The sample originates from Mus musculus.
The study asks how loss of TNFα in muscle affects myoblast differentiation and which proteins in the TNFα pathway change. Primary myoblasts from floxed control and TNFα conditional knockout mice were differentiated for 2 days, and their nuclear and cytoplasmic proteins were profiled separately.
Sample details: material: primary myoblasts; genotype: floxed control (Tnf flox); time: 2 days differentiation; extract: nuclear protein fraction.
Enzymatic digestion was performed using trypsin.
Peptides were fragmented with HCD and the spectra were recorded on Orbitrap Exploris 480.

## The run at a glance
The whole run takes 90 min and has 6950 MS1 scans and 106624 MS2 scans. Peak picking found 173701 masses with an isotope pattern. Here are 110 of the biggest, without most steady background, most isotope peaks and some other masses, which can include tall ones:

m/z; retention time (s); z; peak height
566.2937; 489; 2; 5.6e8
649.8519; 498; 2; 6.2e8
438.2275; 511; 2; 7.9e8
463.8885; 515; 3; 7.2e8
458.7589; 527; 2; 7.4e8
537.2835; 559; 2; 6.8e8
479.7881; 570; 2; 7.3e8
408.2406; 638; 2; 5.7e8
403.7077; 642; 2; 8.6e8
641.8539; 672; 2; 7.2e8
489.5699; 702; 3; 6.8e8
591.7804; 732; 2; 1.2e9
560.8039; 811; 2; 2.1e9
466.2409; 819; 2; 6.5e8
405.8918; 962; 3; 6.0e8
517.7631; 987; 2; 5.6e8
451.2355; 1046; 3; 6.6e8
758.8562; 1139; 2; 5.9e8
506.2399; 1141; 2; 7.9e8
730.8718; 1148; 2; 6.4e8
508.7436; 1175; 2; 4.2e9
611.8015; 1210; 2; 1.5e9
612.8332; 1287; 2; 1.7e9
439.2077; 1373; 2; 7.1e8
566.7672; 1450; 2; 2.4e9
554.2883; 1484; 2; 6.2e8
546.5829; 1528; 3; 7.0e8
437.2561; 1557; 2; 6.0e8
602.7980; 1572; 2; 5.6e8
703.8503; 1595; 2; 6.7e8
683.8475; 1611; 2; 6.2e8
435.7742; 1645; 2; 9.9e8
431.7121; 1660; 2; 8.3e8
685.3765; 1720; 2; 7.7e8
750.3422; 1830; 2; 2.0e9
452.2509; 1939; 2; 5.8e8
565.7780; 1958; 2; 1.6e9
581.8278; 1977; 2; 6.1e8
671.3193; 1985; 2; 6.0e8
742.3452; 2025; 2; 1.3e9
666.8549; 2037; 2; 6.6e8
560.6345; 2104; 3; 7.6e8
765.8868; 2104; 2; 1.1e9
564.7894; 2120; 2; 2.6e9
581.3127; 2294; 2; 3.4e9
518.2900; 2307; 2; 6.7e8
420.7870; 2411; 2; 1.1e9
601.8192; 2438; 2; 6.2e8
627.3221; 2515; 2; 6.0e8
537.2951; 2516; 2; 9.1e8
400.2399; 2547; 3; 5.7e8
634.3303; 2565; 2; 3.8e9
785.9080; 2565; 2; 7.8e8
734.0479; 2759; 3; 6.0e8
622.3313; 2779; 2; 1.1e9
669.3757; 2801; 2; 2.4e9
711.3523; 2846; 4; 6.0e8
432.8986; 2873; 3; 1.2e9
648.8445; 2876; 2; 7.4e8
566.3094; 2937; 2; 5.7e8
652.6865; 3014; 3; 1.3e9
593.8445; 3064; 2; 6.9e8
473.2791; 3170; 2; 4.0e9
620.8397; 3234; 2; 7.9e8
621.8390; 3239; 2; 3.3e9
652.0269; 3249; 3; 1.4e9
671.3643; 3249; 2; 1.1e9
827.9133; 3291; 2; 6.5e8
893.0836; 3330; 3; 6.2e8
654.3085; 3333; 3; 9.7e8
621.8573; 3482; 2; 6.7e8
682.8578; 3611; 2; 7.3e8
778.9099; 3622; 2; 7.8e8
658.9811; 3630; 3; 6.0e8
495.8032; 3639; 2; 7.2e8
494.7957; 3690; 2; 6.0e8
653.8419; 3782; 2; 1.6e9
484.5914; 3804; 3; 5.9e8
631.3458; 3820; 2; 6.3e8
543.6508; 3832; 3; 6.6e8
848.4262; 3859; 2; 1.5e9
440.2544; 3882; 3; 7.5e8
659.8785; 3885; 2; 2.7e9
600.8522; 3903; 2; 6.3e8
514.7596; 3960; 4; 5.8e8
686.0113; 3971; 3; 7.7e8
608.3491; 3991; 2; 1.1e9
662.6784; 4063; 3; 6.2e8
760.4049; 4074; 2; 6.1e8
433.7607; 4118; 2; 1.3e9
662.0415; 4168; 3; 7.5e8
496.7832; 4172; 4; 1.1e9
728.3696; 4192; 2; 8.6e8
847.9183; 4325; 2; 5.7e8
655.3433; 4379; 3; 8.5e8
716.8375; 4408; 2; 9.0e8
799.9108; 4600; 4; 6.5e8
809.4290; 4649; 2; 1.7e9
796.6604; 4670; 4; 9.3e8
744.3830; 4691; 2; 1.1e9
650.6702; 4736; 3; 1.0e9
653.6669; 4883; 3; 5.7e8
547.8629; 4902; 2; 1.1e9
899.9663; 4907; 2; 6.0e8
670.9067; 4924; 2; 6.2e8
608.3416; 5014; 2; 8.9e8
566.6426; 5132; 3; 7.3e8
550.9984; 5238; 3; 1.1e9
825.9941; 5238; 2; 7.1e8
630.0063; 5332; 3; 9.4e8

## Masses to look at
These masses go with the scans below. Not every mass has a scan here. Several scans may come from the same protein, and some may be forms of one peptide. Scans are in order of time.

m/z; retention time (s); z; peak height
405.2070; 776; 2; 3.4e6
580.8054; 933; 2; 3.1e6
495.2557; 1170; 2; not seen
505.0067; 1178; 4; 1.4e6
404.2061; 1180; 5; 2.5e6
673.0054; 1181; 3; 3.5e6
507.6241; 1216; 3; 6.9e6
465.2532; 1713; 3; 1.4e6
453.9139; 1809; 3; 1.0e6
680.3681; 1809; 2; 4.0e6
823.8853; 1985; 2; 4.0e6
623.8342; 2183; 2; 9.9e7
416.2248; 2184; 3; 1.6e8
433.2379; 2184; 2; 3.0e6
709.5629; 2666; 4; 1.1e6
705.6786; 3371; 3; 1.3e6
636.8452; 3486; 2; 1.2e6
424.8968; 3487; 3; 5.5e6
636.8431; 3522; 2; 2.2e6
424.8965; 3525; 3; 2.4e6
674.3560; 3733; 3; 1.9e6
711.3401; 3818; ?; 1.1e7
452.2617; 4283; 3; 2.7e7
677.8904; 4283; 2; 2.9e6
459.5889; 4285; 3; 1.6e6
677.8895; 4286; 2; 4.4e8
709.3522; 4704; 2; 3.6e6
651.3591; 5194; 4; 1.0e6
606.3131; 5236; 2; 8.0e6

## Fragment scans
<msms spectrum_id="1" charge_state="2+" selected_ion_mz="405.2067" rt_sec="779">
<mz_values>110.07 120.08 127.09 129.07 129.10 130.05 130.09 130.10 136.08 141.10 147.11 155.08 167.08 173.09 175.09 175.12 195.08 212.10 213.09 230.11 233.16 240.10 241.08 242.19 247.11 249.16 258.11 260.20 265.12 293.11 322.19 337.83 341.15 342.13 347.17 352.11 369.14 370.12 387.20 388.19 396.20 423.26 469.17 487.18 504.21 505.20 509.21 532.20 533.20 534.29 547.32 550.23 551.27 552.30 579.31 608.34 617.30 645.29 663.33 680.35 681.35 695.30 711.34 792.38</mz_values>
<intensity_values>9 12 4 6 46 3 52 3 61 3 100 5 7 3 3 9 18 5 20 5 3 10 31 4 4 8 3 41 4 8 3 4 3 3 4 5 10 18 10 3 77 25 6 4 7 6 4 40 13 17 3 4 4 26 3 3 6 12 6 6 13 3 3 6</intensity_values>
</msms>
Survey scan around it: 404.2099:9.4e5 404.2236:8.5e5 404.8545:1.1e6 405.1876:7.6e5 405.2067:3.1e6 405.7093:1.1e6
Peak identities: none
Peptide matches: unknown

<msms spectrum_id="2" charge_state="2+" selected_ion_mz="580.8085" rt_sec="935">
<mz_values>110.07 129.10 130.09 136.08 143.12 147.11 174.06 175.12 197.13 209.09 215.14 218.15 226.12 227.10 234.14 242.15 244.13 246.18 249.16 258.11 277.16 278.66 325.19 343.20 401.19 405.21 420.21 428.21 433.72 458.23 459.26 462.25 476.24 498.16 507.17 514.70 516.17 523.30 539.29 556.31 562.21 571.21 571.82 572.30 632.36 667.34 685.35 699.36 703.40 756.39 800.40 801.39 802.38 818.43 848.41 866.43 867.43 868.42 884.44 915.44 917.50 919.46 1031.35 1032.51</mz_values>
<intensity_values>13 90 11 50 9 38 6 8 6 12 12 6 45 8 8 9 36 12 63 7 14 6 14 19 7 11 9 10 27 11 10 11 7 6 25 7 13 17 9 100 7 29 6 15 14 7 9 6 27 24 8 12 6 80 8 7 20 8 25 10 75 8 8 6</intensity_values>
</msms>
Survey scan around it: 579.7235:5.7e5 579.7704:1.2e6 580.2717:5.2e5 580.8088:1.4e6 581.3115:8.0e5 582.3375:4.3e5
Peak identities: 147.11 = y1; 246.18 = y2; 462.25 = y4; 632.36 = y6; 703.40 = y7; 818.43 = y8; 917.50 = y9; 459.26 = y9++; 523.30 = y10++; 244.13 = b2; 343.20 = b3; 458.23 = b4; 699.36 = b7; 915.44 = b9; 129.10 = y1-H2O; 130.09 = y1-NH3; 801.39 = y8-NH3; 226.12 = b2-H2O; 227.10 = b2-NH3; 325.19 = b3-H2O; 572.30 = p-NH3++; 242.15 = int AAV; 258.11 = int DAA
Peptide matches:
#1 DKVDAAVSEVK 90%
Probable co-eluting peptide: YIQAEPPTNK (2+, m/z 580.80): 277.16 = b2; 405.21 = b3; 556.31 = y5; 685.35 = y6; 756.39 = y7; 884.44 = y8

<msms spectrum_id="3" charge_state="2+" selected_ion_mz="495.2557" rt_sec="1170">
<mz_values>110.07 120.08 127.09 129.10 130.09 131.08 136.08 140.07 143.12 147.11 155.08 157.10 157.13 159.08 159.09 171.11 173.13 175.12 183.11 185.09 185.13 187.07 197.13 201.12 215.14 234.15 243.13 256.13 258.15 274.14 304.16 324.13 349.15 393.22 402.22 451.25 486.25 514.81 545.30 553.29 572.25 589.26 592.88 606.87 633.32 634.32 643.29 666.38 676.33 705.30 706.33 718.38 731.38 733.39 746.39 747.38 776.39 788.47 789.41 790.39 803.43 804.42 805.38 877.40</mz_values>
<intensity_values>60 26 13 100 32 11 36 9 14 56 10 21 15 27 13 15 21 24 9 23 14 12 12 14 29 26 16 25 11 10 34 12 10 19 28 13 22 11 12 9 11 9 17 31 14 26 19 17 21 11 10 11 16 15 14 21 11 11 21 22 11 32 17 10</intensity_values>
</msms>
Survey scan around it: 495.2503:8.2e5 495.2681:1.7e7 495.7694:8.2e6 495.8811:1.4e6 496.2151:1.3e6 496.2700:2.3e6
Peak identities: 147.11 = y1; 234.15 = y2; 666.38 = y6; 402.22 = y7++; 187.07 = b2; 324.13 = b3; 572.25 = b5; 643.29 = b6; 129.10 = y1-H2O; 130.09 = y1-NH3; 201.12 = y4-NH3++; 393.22 = y7-H2O++; 159.08 = a2; 486.25 = p-H2O++; 110.07 = immonium H; 120.08 = immonium F
Peptide matches:
#1 DAHTFALSK 99%

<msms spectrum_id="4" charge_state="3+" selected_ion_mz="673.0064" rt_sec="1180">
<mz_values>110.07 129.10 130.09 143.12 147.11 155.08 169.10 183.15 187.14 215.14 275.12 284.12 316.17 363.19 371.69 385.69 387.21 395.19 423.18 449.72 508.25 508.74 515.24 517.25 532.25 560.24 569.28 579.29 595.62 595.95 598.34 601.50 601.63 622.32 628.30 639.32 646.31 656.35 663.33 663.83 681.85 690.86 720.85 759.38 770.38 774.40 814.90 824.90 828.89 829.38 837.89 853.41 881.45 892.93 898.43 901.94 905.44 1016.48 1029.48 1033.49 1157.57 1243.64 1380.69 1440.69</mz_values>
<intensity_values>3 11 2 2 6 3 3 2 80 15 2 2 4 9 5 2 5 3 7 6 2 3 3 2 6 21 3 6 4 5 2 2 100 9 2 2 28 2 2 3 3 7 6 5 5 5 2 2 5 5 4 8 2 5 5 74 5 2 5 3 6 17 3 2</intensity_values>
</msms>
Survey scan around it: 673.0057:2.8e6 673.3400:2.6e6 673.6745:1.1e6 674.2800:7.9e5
Peak identities: 147.11 = y1; 363.19 = y3; 275.12 = y5++; 646.31 = y6; 774.40 = y7; 905.44 = y8; 1033.49 = y9; 517.25 = y9++; 1243.64 = y11; 622.32 = y11++; 1380.69 = y12; 690.86 = y12++; 759.38 = y13++; 824.90 = y14++; 853.41 = y15++; 569.28 = y15+++; 901.94 = y16++; 601.63 = y16+++; 639.32 = y17+++; 215.14 = b2; 129.10 = y1-H2O; 130.09 = y1-NH3; 628.30 = y6-H2O; 1016.48 = y9-NH3; 508.25 = y9-H2O++; 508.74 = y9-NH3++; 681.85 = y12-H2O++; 892.93 = y16-H2O++; 187.14 = a2; 155.08 = int PG; 169.10 = int PA; 284.12 = int PAD; 423.18 = int PGMH; 560.24 = int PGMHH; 598.34 = int PIQMK; 110.07 = immonium H
Peptide matches:
#1 TLPGMHHPIQMKPADSEK 99%

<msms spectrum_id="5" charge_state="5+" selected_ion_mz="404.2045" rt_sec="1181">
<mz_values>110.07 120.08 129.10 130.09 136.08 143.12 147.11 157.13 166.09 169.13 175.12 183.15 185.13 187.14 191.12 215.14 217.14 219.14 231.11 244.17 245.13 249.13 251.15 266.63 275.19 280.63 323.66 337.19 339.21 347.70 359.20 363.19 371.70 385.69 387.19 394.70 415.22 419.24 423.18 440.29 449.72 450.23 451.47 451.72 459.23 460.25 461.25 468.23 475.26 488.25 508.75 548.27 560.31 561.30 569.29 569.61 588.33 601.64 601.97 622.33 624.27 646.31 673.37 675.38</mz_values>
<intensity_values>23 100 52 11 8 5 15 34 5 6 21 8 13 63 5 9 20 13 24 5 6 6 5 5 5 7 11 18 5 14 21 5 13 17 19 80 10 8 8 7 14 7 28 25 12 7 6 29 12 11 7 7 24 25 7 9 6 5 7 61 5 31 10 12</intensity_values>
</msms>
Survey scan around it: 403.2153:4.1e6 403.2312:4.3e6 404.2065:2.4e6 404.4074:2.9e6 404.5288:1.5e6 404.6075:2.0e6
The same neutral mass as scan 4, at another charge and at about the same time. Shared peaks include scan 4's b2, y1, y3, y6 and y11++.
Peak identities: 147.11 = y1; 363.19 = y3; 646.31 = y6; 323.66 = y6++; 622.33 = y11++; 415.22 = y11+++; 215.14 = b2; 129.10 = y1-H2O; 130.09 = y1-NH3; 548.27 = b10-NH3++; 187.14 = a2; 339.21 = int PIQ; 423.18 = int PGMH; 110.07 = immonium H
Peptide matches:
#1 TLPGMHHPIQMKPADSEK 90%

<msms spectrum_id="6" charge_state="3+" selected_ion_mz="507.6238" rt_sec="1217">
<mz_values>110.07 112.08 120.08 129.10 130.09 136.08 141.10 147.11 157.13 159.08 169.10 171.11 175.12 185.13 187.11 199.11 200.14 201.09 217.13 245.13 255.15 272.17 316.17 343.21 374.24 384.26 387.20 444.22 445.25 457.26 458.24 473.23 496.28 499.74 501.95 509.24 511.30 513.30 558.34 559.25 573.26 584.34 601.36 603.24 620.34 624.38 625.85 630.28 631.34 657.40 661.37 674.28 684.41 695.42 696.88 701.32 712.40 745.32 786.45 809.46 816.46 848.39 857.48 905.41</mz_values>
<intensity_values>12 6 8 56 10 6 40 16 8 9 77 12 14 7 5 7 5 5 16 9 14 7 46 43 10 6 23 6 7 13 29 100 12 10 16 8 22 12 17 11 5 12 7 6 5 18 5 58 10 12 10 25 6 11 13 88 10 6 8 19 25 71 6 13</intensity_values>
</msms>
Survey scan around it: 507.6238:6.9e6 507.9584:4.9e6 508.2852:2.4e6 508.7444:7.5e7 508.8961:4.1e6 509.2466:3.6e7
Peak identities: 147.11 = y1; 374.24 = y3; 511.30 = y4; 624.38 = y5; 695.42 = y6; 809.46 = y7; 625.85 = y11++; 661.37 = y12++; 696.88 = y13++; 200.14 = b2; 384.26 = b4; 513.30 = b5; 584.34 = b6; 712.40 = b7; 631.34 = b12++; 129.10 = y1-H2O; 130.09 = y1-NH3; 496.28 = b5-NH3; 501.95 = p-NH3+++; 110.07 = immonium H
Peptide matches:
#1 KAALEAQNALHNIK 99%

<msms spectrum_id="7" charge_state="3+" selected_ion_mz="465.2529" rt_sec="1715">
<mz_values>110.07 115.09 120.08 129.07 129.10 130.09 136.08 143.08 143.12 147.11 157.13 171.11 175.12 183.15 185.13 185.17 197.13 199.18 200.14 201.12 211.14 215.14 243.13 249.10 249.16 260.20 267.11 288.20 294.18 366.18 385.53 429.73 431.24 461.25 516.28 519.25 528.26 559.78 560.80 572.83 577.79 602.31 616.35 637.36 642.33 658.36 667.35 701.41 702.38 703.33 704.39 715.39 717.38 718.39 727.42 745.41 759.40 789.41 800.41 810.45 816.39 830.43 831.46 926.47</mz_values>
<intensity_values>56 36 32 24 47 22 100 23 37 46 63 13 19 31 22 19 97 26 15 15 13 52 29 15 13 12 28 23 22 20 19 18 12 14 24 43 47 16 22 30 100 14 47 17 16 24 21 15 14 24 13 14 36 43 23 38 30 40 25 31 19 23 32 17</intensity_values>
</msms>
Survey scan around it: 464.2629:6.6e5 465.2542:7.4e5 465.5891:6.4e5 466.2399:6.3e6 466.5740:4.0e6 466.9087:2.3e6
Peak identities: 147.11 = y1; 260.20 = y2; 810.45 = y7; 143.08 = b2; 129.10 = y1-H2O; 130.09 = y1-NH3; 461.25 = y8-NH3++; 560.80 = y10-H2O++; 115.09 = a2; 110.07 = immonium H
Peptide matches:
#1 AALEAQNALHN(+0.98)IK 30%
#2 AALEAQN(+0.98)ALHNIK 20%
#3 anything else 50%
The site of the modification is ambiguous.

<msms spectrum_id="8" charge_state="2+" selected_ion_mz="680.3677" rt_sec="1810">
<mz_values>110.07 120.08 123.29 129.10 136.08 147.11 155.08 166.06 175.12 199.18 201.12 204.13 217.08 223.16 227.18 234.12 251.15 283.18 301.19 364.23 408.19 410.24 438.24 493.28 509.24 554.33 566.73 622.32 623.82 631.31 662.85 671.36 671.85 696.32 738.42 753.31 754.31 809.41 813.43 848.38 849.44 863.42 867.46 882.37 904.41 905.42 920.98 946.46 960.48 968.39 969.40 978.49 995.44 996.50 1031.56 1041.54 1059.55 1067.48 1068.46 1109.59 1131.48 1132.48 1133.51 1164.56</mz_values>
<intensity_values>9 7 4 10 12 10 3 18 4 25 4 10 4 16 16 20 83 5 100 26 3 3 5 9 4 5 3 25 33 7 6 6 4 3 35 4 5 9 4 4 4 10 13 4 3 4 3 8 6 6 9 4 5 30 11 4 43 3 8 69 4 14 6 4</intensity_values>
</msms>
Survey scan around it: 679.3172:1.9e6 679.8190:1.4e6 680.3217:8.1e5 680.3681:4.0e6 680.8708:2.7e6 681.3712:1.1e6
Peak identities: 147.11 = y1; 204.13 = y2; 301.19 = y3; 554.33 = y6; 738.42 = y8; 867.46 = y9; 996.50 = y10; 1109.59 = y11; 623.82 = y12++; 251.15 = b2; 364.23 = b3; 493.28 = b4; 622.32 = b5; 863.42 = b8; 960.48 = b9; 1059.55 = b10; 129.10 = y1-H2O; 283.18 = y3-H2O; 978.49 = y10-H2O; 1041.54 = b10-H2O; 223.16 = a2; 1031.56 = a10; 671.36 = p-H2O++; 671.85 = p-NH3++; 155.08 = int GP; 438.24 = int PSGPV; 509.24 = int HLEE; 110.07 = immonium H
Peptide matches:
#1 LHLEEPSGPVPGK 99%

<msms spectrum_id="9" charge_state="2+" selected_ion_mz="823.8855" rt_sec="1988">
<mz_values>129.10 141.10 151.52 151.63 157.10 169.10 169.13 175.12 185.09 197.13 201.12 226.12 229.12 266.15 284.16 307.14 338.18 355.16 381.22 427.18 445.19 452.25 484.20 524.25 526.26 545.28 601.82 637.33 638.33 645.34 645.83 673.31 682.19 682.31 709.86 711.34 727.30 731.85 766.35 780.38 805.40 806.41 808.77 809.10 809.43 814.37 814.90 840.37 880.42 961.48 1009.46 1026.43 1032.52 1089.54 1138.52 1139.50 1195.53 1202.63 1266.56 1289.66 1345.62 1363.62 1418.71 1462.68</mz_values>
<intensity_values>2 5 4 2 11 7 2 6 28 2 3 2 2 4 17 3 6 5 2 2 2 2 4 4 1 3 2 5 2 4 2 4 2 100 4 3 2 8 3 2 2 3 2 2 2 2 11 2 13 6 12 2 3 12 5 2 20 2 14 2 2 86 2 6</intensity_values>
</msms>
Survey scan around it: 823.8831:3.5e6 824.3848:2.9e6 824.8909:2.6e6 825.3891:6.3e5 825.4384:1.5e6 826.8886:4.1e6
Peak identities: 175.12 = y1; 338.18 = y2; 524.25 = y4; 637.33 = y5; 880.42 = y8; 1009.46 = y9; 1195.53 = y11; 1266.56 = y12; 1363.62 = y13; 682.31 = y13++; 1462.68 = y14; 731.85 = y14++; 780.38 = y15++; 185.09 = b2; 284.16 = b3; 381.22 = b4; 452.25 = b5; 1345.62 = y13-H2O; 673.31 = y13-H2O++; 266.15 = b3-H2O; 157.10 = a2; 141.10 = int PA-CO; 169.10 = int PA; 169.13 = int PV-CO; 197.13 = int PV; 226.12 = int PAG; 355.16 = int PAGE; 484.20 = int PAGEE
Peptide matches:
#1 SPVPAGEEGGELGEYR 99%
Probable co-eluting peptide: EVESIGAHLNAYSTR (2+, m/z 823.91): 229.12 = b2; 445.19 = b4; 526.26 = y4; 711.34 = y6; 961.48 = y8; 1032.52 = y9; 1089.54 = y10; 1202.63 = y11; 1289.66 = y12; 1418.71 = y13

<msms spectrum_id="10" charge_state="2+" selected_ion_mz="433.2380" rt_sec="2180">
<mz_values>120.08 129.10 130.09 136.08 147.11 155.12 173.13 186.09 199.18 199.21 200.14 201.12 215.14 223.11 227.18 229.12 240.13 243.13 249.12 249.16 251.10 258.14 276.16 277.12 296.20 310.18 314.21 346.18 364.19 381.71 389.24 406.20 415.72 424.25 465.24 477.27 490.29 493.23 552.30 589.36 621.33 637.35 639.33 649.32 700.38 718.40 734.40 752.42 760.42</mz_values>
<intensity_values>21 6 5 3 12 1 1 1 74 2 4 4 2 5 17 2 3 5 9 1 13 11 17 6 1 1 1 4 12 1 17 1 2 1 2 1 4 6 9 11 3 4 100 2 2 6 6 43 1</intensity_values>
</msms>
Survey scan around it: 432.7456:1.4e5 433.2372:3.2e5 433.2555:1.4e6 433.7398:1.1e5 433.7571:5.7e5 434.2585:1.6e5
Peak identities: 147.11 = y1; 276.16 = y2; 389.24 = y3; 490.29 = y4; 589.36 = y5; 718.40 = y6; 277.12 = b2; 129.10 = y1-H2O; 130.09 = y1-NH3; 258.14 = y2-H2O; 700.38 = y6-H2O; 249.12 = a2; 120.08 = immonium F
Peptide matches:
#1 FEVTLEK 99%
Probable co-eluting peptide: LLSYLEK (2+, m/z 433.26): 227.18 = b2; 314.21 = b3; 477.27 = b4; 552.30 = y4; 639.33 = y5; 752.42 = y6

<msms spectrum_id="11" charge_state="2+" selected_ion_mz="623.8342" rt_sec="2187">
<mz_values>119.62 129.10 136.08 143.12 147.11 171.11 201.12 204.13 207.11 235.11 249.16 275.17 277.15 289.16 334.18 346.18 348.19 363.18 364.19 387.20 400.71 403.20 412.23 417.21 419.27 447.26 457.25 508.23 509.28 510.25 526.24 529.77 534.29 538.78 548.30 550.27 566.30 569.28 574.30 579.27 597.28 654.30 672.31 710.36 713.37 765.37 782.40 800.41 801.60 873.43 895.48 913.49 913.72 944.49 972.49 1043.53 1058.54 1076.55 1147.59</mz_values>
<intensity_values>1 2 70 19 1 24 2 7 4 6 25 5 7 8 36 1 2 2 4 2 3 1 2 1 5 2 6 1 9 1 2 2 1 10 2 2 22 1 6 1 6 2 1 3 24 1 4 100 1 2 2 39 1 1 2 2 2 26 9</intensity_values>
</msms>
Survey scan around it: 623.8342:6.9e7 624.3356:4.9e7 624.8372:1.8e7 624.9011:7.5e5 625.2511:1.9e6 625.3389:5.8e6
Peak identities: 147.11 = y1; 204.13 = y2; 275.17 = y3; 412.23 = y4; 509.28 = y5; 566.30 = y6; 713.37 = y7; 800.41 = y8; 400.71 = y8++; 913.49 = y9; 457.25 = y9++; 1076.55 = y10; 538.78 = y10++; 1147.59 = y11; 574.30 = y11++; 171.11 = b2; 334.18 = b3; 447.26 = b4; 534.29 = b5; 972.49 = b9; 1043.53 = b10; 129.10 = y1-H2O; 782.40 = y8-H2O; 895.48 = y9-H2O; 1058.54 = y10-H2O; 529.77 = y10-H2O++; 143.12 = a2; 419.27 = a4; 944.49 = a9; 201.12 = int IS; 207.11 = int AY-CO; 235.11 = int AY; 249.16 = int YI-CO; 277.15 = int YI; 346.18 = int YIS-H2O; 348.19 = int AYI; 363.18 = int GPHA; 364.19 = int YIS; 136.08 = immonium Y
Peptide matches:
#1 VAYISFGPHAGK 99%

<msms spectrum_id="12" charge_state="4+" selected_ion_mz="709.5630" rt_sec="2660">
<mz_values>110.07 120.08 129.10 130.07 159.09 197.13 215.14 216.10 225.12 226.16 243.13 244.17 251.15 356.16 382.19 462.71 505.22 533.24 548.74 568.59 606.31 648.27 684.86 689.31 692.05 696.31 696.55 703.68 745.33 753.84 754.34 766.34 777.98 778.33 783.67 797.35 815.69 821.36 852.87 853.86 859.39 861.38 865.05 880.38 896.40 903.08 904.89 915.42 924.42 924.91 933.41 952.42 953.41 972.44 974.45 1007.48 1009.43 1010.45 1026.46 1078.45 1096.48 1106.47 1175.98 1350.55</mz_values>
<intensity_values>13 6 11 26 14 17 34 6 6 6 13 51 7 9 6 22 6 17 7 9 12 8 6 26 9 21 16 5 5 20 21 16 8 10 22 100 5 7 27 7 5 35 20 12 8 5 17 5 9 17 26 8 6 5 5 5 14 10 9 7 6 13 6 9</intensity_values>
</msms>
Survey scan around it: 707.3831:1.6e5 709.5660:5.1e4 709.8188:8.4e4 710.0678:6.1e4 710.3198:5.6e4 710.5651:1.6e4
Peak identities: 244.17 = y2; 533.24 = y4; 648.27 = y5; 689.31 = y11++; 753.84 = y12++; 797.35 = y13++; 861.38 = y14++; 904.89 = y15++; 933.41 = y16++; 1026.46 = y17++; 1106.47 = y18++; 783.67 = y19+++; 821.36 = y20+++; 865.05 = y21+++; 243.13 = b2; 129.10 = y1-H2O; 226.16 = y2-H2O; 745.33 = y12-NH3++; 852.87 = y14-NH3++; 896.40 = y15-NH3++; 924.42 = y16-H2O++; 924.91 = y16-NH3++; 225.12 = b2-H2O; 356.16 = b3-H2O; 606.31 = b5-H2O; 766.34 = b6-H2O; 952.42 = b7-H2O; 1009.43 = b8-H2O; 505.22 = b8-H2O++; 1096.48 = b9-H2O; 548.74 = b9-H2O++; 778.33 = b13-NH3++; 215.14 = a2; 216.10 = int SQ; 251.15 = int IH; 382.19 = int MIH; 110.07 = immonium H; 120.08 = immonium F; 159.09 = immonium W; 754.34 = y12++ M+1
Peptide matches:
#1 ELMIHC(+57.02)WGSQSENRPSFQDC(+57.02)EPK 99%

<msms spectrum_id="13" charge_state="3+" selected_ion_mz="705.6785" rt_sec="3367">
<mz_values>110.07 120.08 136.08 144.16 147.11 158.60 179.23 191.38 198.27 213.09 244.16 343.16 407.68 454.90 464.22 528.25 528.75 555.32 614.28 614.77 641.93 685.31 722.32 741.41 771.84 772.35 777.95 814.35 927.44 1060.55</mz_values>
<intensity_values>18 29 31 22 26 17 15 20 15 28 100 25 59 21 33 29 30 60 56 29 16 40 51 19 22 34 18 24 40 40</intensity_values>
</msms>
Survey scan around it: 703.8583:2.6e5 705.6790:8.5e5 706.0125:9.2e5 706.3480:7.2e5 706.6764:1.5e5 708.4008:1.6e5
Peak identities: 147.11 = y1; 244.16 = y2; 555.32 = y5; 741.41 = y7; 1060.55 = y10; 685.31 = b5; 343.16 = b5++; 814.35 = b6; 407.68 = b6++; 927.44 = b7; 464.22 = b7++; 528.25 = b8++; 614.28 = b10++; 722.32 = b12-H2O++; 771.84 = b13-H2O++; 772.35 = b13-NH3++; 213.09 = int PD; 110.07 = immonium H; 120.08 = immonium F; 528.75 = b8++ M+1
Peptide matches:
#1 DREFHELQGDFSVPDVPK 99%

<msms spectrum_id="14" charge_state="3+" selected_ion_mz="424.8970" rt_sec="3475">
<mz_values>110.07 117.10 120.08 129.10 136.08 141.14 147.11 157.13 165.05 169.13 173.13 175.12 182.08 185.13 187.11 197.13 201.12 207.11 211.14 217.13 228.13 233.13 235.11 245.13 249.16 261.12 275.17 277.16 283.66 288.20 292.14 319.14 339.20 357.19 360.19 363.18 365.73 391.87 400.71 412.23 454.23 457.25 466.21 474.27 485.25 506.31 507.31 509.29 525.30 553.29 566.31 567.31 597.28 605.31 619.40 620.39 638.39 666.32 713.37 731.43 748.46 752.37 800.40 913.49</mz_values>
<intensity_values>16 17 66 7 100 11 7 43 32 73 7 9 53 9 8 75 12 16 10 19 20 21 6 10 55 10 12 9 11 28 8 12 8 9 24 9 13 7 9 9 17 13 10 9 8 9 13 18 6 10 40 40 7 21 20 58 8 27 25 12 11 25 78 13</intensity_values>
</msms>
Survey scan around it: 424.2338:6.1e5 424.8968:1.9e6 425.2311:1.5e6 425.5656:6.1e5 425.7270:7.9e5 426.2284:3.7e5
Against scan 11, this peptide measures about 26.02 Da heavier. The peaks in common include that scan's y4, y5, y6, y7, y8, y8++, y9 and y9++. Moved by the same mass: scan 11's b2 to 197.13, b3 to 360.19.
Peak identities: 147.11 = y1; 275.17 = y3; 412.23 = y4; 509.29 = y5; 566.31 = y6; 283.66 = y6++; 713.37 = y7; 357.19 = y7++; 800.40 = y8; 400.71 = y8++; 913.49 = y9; 457.25 = y9++; 197.13 = b2; 360.19 = b3; 129.10 = y1-H2O; 187.11 = y2-NH3; 169.13 = a2; 173.13 = int IS-CO; 201.12 = int IS; 249.16 = int YI-CO; 277.16 = int YI; 292.14 = int GPH; 363.18 = int GPHA; 110.07 = immonium H; 120.08 = immonium F; 136.08 = immonium Y
Peptide matches:
#1 (+26.02)-VAYISFGPHAGK 80%
#2 anything else 20%

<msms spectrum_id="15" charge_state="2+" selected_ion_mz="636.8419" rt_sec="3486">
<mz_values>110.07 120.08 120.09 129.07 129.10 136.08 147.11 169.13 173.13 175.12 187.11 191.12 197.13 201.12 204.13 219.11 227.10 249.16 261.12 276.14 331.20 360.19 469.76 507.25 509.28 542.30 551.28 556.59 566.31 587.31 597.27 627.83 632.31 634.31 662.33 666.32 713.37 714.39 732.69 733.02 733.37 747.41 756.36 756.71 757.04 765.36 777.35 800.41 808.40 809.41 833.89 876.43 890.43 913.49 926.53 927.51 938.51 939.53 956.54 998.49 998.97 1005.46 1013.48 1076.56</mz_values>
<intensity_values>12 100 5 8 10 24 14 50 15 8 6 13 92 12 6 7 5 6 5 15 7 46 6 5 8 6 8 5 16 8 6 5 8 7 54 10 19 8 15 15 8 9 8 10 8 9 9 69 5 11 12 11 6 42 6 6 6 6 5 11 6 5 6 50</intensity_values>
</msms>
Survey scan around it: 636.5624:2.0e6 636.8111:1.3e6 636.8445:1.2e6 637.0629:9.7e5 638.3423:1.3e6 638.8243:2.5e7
Relative to scan 11, this peptide measures about 26.02 Da heavier. Recurring here: scan 11's y1, y2, y5, y6, y7, y8, y9 and y10. Moved by the same mass: that scan's b2 to 197.13, b3 to 360.19.
Peak identities: 147.11 = y1; 204.13 = y2; 509.28 = y5; 566.31 = y6; 713.37 = y7; 800.41 = y8; 913.49 = y9; 1076.56 = y10; 197.13 = b2; 360.19 = b3; 129.10 = y1-H2O; 187.11 = y2-NH3; 542.30 = b5-H2O; 169.13 = a2; 627.83 = p-H2O++; 129.07 = int AG; 173.13 = int IS-CO; 201.12 = int IS; 110.07 = immonium H; 120.08 = immonium F; 136.08 = immonium Y
Peptide matches:
#1 (+26.02)-VAYISFGPHAGK 55%
#2 anything else 45%

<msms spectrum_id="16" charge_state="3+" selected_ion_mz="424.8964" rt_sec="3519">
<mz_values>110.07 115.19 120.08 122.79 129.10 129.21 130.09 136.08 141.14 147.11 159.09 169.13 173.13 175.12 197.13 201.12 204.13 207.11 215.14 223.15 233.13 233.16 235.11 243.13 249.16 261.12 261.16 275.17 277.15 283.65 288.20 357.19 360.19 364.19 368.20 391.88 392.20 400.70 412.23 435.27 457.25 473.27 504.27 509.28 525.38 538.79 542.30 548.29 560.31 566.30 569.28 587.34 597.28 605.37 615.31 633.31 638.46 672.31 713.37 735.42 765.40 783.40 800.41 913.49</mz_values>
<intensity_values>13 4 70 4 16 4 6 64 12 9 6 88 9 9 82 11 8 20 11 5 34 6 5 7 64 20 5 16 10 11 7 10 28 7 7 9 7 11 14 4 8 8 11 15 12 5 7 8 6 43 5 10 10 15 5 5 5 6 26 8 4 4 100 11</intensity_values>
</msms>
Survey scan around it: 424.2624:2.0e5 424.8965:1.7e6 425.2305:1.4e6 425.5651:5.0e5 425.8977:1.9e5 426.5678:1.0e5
Compared with scan 11, this peptide measures about 26.01 Da heavier. Recurring here: scan 11's y5, y6, y7, y8, y8++, y9, y9++ and y10++. Moved by the same mass: that scan's b2 to 197.13, b3 to 360.19, b4 to 473.27, b5 to 560.31.
Peak identities: 147.11 = y1; 204.13 = y2; 275.17 = y3; 412.23 = y4; 509.28 = y5; 566.30 = y6; 283.65 = y6++; 713.37 = y7; 357.19 = y7++; 800.41 = y8; 400.70 = y8++; 913.49 = y9; 457.25 = y9++; 538.79 = y10++; 197.13 = b2; 360.19 = b3; 473.27 = b4; 560.31 = b5; 129.10 = y1-H2O; 130.09 = y1-NH3; 542.30 = b5-H2O; 169.13 = a2; 173.13 = int IS-CO; 201.12 = int IS; 249.16 = int YI-CO; 277.15 = int YI; 364.19 = int YIS; 110.07 = immonium H; 120.08 = immonium F; 136.08 = immonium Y
Peptide matches:
#1 (+26.02)-VAYISFGPHAGK 85%
#2 anything else 15%

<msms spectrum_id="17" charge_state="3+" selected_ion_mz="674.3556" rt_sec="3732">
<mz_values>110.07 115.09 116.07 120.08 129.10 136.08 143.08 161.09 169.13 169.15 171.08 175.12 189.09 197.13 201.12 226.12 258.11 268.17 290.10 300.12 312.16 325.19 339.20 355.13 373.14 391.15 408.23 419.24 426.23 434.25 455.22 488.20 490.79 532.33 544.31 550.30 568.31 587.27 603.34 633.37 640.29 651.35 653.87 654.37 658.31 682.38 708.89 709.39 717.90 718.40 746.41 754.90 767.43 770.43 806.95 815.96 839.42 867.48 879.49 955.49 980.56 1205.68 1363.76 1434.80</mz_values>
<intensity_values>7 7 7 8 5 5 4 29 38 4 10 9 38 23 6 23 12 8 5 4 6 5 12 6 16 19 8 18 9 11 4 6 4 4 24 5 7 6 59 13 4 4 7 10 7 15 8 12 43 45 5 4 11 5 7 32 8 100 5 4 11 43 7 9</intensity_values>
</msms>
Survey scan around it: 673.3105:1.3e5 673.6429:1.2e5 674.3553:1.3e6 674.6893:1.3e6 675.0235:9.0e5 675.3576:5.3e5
Peak identities: 175.12 = y1; 419.24 = y3; 532.33 = y4; 633.37 = y5; 770.43 = y6; 867.48 = y7; 434.25 = y7++; 980.56 = y8; 490.79 = y8++; 1205.68 = y10; 603.34 = y10++; 653.87 = y11++; 1363.76 = y12; 682.38 = y12++; 1434.80 = y13; 717.90 = y13++; 767.43 = y14++; 815.96 = y15++; 189.09 = b2; 391.15 = b4; 488.20 = b5; 587.27 = b6; 658.31 = b7; 708.89 = y13-H2O++; 709.39 = y13-NH3++; 806.95 = y15-H2O++; 171.08 = b2-H2O; 258.11 = b3-H2O; 373.14 = b4-H2O; 640.29 = b7-H2O; 161.09 = a2; 169.13 = int PV-CO; 197.13 = int PV; 226.12 = int PQ; 268.17 = int PVA; 290.10 = int SSD; 300.12 = int SDP; 312.16 = int DPV; 325.19 = int PVAG; 339.20 = int PQI; 426.23 = int PVAGT; 110.07 = immonium H; 120.08 = immonium F; 654.37 = y11++ M+1; 718.40 = y13++ M+1
Peptide matches:
#1 TSSDPVAGTPQIPHTLPFR 99%

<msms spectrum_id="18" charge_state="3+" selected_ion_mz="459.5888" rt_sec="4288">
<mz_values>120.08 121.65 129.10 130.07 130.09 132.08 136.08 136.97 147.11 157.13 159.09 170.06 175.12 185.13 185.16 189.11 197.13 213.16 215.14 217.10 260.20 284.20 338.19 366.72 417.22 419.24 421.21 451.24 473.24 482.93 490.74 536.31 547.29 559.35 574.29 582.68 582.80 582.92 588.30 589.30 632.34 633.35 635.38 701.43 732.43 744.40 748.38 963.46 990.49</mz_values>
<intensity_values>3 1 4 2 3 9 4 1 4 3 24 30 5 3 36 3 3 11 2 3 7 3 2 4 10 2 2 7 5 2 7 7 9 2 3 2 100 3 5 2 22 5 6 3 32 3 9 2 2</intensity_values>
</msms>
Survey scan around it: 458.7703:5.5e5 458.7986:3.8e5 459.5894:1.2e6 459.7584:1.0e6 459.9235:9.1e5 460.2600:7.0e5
Peak identities: 175.12 = y1; 417.22 = y3; 744.40 = y6; 490.74 = y8++; 547.29 = y9++; 582.80 = y10++; 632.34 = y11++; 213.16 = b2; 284.20 = b3; 633.35 = b6; 732.43 = b7; 963.46 = y8-NH3; 574.29 = y10-NH3++; 185.16 = a2; 421.21 = int AIVD(+21.98)
Peptide matches:
#1 LVAIVDVIDQNR with a sodium ion in place of a proton (+21.982 Da) (unlocalised) 90%

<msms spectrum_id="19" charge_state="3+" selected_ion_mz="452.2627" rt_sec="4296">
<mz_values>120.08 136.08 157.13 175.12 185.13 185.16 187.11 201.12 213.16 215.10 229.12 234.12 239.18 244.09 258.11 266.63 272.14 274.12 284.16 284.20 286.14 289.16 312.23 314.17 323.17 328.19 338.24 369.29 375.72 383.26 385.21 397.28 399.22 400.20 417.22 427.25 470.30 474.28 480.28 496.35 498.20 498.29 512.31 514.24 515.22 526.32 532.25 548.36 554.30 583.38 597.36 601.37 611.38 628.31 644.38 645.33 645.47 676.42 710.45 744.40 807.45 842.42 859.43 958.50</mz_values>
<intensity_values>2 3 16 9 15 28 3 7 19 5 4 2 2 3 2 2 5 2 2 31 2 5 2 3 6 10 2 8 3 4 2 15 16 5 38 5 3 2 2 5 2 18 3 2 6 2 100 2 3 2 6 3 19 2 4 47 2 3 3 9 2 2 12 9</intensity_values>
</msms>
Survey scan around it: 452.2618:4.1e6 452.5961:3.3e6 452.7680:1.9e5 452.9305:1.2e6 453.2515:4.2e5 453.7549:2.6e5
Relative to scan 18, the neutral mass is about 21.98 Da lighter. Shared peaks include that scan's b2, b3, y1, y3 and y6. Shifted by that mass: that scan's b6 to 611.38, b7 to 710.45.
Peak identities: 175.12 = y1; 289.16 = y2; 417.22 = y3; 532.25 = y4; 266.63 = y4++; 645.33 = y5; 323.17 = y5++; 744.40 = y6; 859.43 = y7; 958.50 = y8; 213.16 = b2; 284.20 = b3; 397.28 = b4; 496.35 = b5; 611.38 = b6; 710.45 = b7; 272.14 = y2-NH3; 400.20 = y3-NH3; 514.24 = y4-H2O; 515.22 = y4-NH3; 258.11 = y4-NH3++; 628.31 = y5-NH3; 185.16 = a2; 369.29 = a4; 157.13 = int AI-CO; 185.13 = int AI; 187.11 = int VD-CO; 201.12 = int ID-CO; 215.10 = int VD; 229.12 = int ID; 244.09 = int DQ; 314.17 = int VDV; 328.19 = int IVD; 383.26 = int VAIV; 399.22 = int AIVD; 427.25 = int IVDV
Peptide matches:
#1 LVAIVDVIDQNR 99%

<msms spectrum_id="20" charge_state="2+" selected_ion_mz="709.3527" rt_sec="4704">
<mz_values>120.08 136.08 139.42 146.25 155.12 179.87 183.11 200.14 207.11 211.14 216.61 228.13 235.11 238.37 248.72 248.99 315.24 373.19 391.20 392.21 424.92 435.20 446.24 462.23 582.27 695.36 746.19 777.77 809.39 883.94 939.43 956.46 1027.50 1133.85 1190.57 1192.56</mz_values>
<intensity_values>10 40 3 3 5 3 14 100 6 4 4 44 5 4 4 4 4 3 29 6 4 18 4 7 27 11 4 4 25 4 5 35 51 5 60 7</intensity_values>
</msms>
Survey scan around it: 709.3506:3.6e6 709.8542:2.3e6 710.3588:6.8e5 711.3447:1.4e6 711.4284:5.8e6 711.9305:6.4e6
Peak identities: 435.20 = y3; 582.27 = y4; 695.36 = y5; 809.39 = y6; 956.46 = y7; 1027.50 = y8; 1190.57 = y9; 228.13 = b2; 391.20 = b3; 462.23 = b4; 939.43 = y7-NH3; 373.19 = b3-H2O; 200.14 = a2; 207.11 = int YA-CO; 235.11 = int YA; 446.24 = int AFNL; 120.08 = immonium F; 136.08 = immonium Y
Peptide matches:
#1 NLYAFNLFC(+57.02)QK 99%

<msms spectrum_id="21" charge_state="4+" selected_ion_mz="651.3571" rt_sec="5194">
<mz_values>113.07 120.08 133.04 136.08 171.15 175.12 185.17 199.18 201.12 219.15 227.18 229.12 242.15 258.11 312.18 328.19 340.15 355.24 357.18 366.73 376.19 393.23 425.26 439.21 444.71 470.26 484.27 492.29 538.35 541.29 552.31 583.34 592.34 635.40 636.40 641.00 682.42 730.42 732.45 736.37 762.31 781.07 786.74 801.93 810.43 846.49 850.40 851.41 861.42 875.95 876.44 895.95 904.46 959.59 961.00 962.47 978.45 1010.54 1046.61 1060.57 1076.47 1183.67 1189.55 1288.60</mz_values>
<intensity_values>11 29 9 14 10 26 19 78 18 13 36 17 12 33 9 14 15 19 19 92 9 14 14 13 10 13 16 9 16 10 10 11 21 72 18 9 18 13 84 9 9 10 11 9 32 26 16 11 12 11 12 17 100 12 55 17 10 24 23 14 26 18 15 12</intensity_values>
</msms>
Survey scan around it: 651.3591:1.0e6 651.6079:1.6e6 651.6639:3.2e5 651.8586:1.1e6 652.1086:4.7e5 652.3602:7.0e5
Peak identities: 175.12 = y1; 312.18 = y2; 425.26 = y3; 538.35 = y4; 635.40 = y5; 732.45 = y6; 366.73 = y6++; 846.49 = y7; 959.59 = y8; 1046.61 = y9; 1183.67 = y10; 592.34 = y10++; 730.42 = y12++; 810.43 = y13++; 875.95 = y14++; 904.46 = y15++; 961.00 = y16++; 641.00 = y16+++; 1010.54 = y17++; 227.18 = b2; 355.24 = b3; 484.27 = b4; 583.34 = b5; 682.42 = b6; 801.93 = y13-NH3++; 895.95 = y15-NH3++; 199.18 = a2; 201.12 = int SL; 229.12 = int EV; 242.15 = int LQ; 258.11 = int QE; 328.19 = int EVV; 357.18 = int QEV; 470.26 = int LQEV; 133.04 = immonium C(cam); 136.08 = immonium Y
Peptide matches:
#1 LLQEVVLGMC(+57.02)YLHSLNPPLLHR 99%

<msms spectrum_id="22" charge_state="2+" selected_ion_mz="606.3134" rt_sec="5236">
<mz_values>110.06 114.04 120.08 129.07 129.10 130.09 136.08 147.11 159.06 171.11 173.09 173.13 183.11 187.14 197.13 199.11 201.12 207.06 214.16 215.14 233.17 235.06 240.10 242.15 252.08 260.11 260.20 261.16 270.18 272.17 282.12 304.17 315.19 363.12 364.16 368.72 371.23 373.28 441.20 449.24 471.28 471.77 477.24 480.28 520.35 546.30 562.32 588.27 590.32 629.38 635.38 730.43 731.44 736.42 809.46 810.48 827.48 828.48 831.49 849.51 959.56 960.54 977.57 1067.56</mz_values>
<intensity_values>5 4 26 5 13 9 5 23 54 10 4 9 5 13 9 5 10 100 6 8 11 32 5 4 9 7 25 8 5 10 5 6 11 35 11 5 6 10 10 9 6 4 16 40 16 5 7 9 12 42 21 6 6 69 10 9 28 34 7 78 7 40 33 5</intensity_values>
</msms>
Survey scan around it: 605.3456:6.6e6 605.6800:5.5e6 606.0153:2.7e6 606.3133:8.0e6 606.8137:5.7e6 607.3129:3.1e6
Peak identities: 147.11 = y1; 260.20 = y2; 373.28 = y3; 520.35 = y4; 635.38 = y5; 736.42 = y6; 368.72 = y6++; 849.51 = y7; 977.57 = y8; 235.06 = b2; 363.12 = b3; 129.10 = y1-H2O; 130.09 = y1-NH3; 959.56 = y8-H2O; 960.54 = y8-NH3; 480.28 = y8-H2O++; 546.30 = y9-NH3++; 207.06 = a2; 187.14 = int LT-CO; 197.13 = int LT-H2O; 214.16 = int QL-CO; 215.14 = int LT; 233.17 = int FI-CO; 242.15 = int QL; 260.11 = int MQ; 261.16 = int FI; 477.24 = int LTDF; 120.08 = immonium F
Peptide matches:
#1 CMQLTDFILK 99%

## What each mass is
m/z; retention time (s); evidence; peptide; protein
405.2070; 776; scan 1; unlabelled; -
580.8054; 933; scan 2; DKVDAAVSEVK; Ripk3
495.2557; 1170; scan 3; DAHTFALSK; Arhgap35
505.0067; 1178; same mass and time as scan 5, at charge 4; TLPGMHHPIQMKPADSEK; Celf2
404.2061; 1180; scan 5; TLPGMHHPIQMKPADSEK; Celf2
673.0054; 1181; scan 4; TLPGMHHPIQMKPADSEK; Celf2
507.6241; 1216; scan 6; KAALEAQNALHNIK; Celf2
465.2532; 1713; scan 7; AALEAQNALHN(+0.98)IK (only a guess); Celf2, if the peptide is right
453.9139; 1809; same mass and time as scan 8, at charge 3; LHLEEPSGPVPGK; Ripk3
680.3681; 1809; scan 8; LHLEEPSGPVPGK; Ripk3
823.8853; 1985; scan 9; SPVPAGEEGGELGEYR; Vps39
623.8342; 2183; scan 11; VAYISFGPHAGK; Rpl14
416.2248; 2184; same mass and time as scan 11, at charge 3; VAYISFGPHAGK; Rpl14
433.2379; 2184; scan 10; FEVTLEK; Vps39
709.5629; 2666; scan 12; ELMIHC(+57.02)WGSQSENRPSFQDC(+57.02)EPK; Ripk3
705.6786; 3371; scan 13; DREFHELQGDFSVPDVPK; Vps39
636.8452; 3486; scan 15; (+26.02)-VAYISFGPHAGK (uncertain); Rpl14, if the peptide is right
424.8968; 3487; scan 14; (+26.02)-VAYISFGPHAGK (uncertain); Rpl14, if the peptide is right
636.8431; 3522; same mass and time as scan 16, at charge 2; (+26.02)-VAYISFGPHAGK; Rpl14
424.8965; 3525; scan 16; (+26.02)-VAYISFGPHAGK; Rpl14
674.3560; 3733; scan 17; TSSDPVAGTPQIPHTLPFR; Ripk3
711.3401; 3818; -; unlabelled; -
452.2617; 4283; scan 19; LVAIVDVIDQNR; Rpl14
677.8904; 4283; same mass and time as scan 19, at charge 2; LVAIVDVIDQNR; Rpl14
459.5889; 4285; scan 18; LVAIVDVIDQNR, carrying a sodium ion in place of a proton (+21.982 Da) at an undetermined site; Rpl14
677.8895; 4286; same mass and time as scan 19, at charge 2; LVAIVDVIDQNR; Rpl14
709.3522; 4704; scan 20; NLYAFNLFC(+57.02)QK; Vps39
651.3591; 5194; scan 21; LLQEVVLGMC(+57.02)YLHSLNPPLLHR; Ripk3
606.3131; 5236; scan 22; CMQLTDFILK; Rpl14

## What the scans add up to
- Scans 2, 8, 12, 17 and 21: 5 peptides of Receptor-interacting serine/threonine-protein kinase 3 (Ripk3, Q9QZL0). These scans cover residues 121-142, 265-287, 297-307, 347-359 and 378-396 of its 486 residues.
- Scans 4, 5 and 6: 2 peptides of CUGBP Elav-like family member 2 (Celf2, Q9Z0H4). These scans cover residues 94-125 of its 508 residues. Scan 7 may belong here too.
- Scans 9, 10, 13 and 20: 4 peptides of Vam6/Vps39-like protein (Vps39, Q8R5L3). These scans cover residues 62-68, 151-168, 350-360 and 646-661 of its 886 residues.
- Scans 11, 16, 18, 19 and 22: 3 peptides of Large ribosomal subunit protein eL14 (Rpl14, Q9CR57). These scans cover residues 12-35 and 54-63 of its 217 residues. Scans 14 and 15 may belong here too.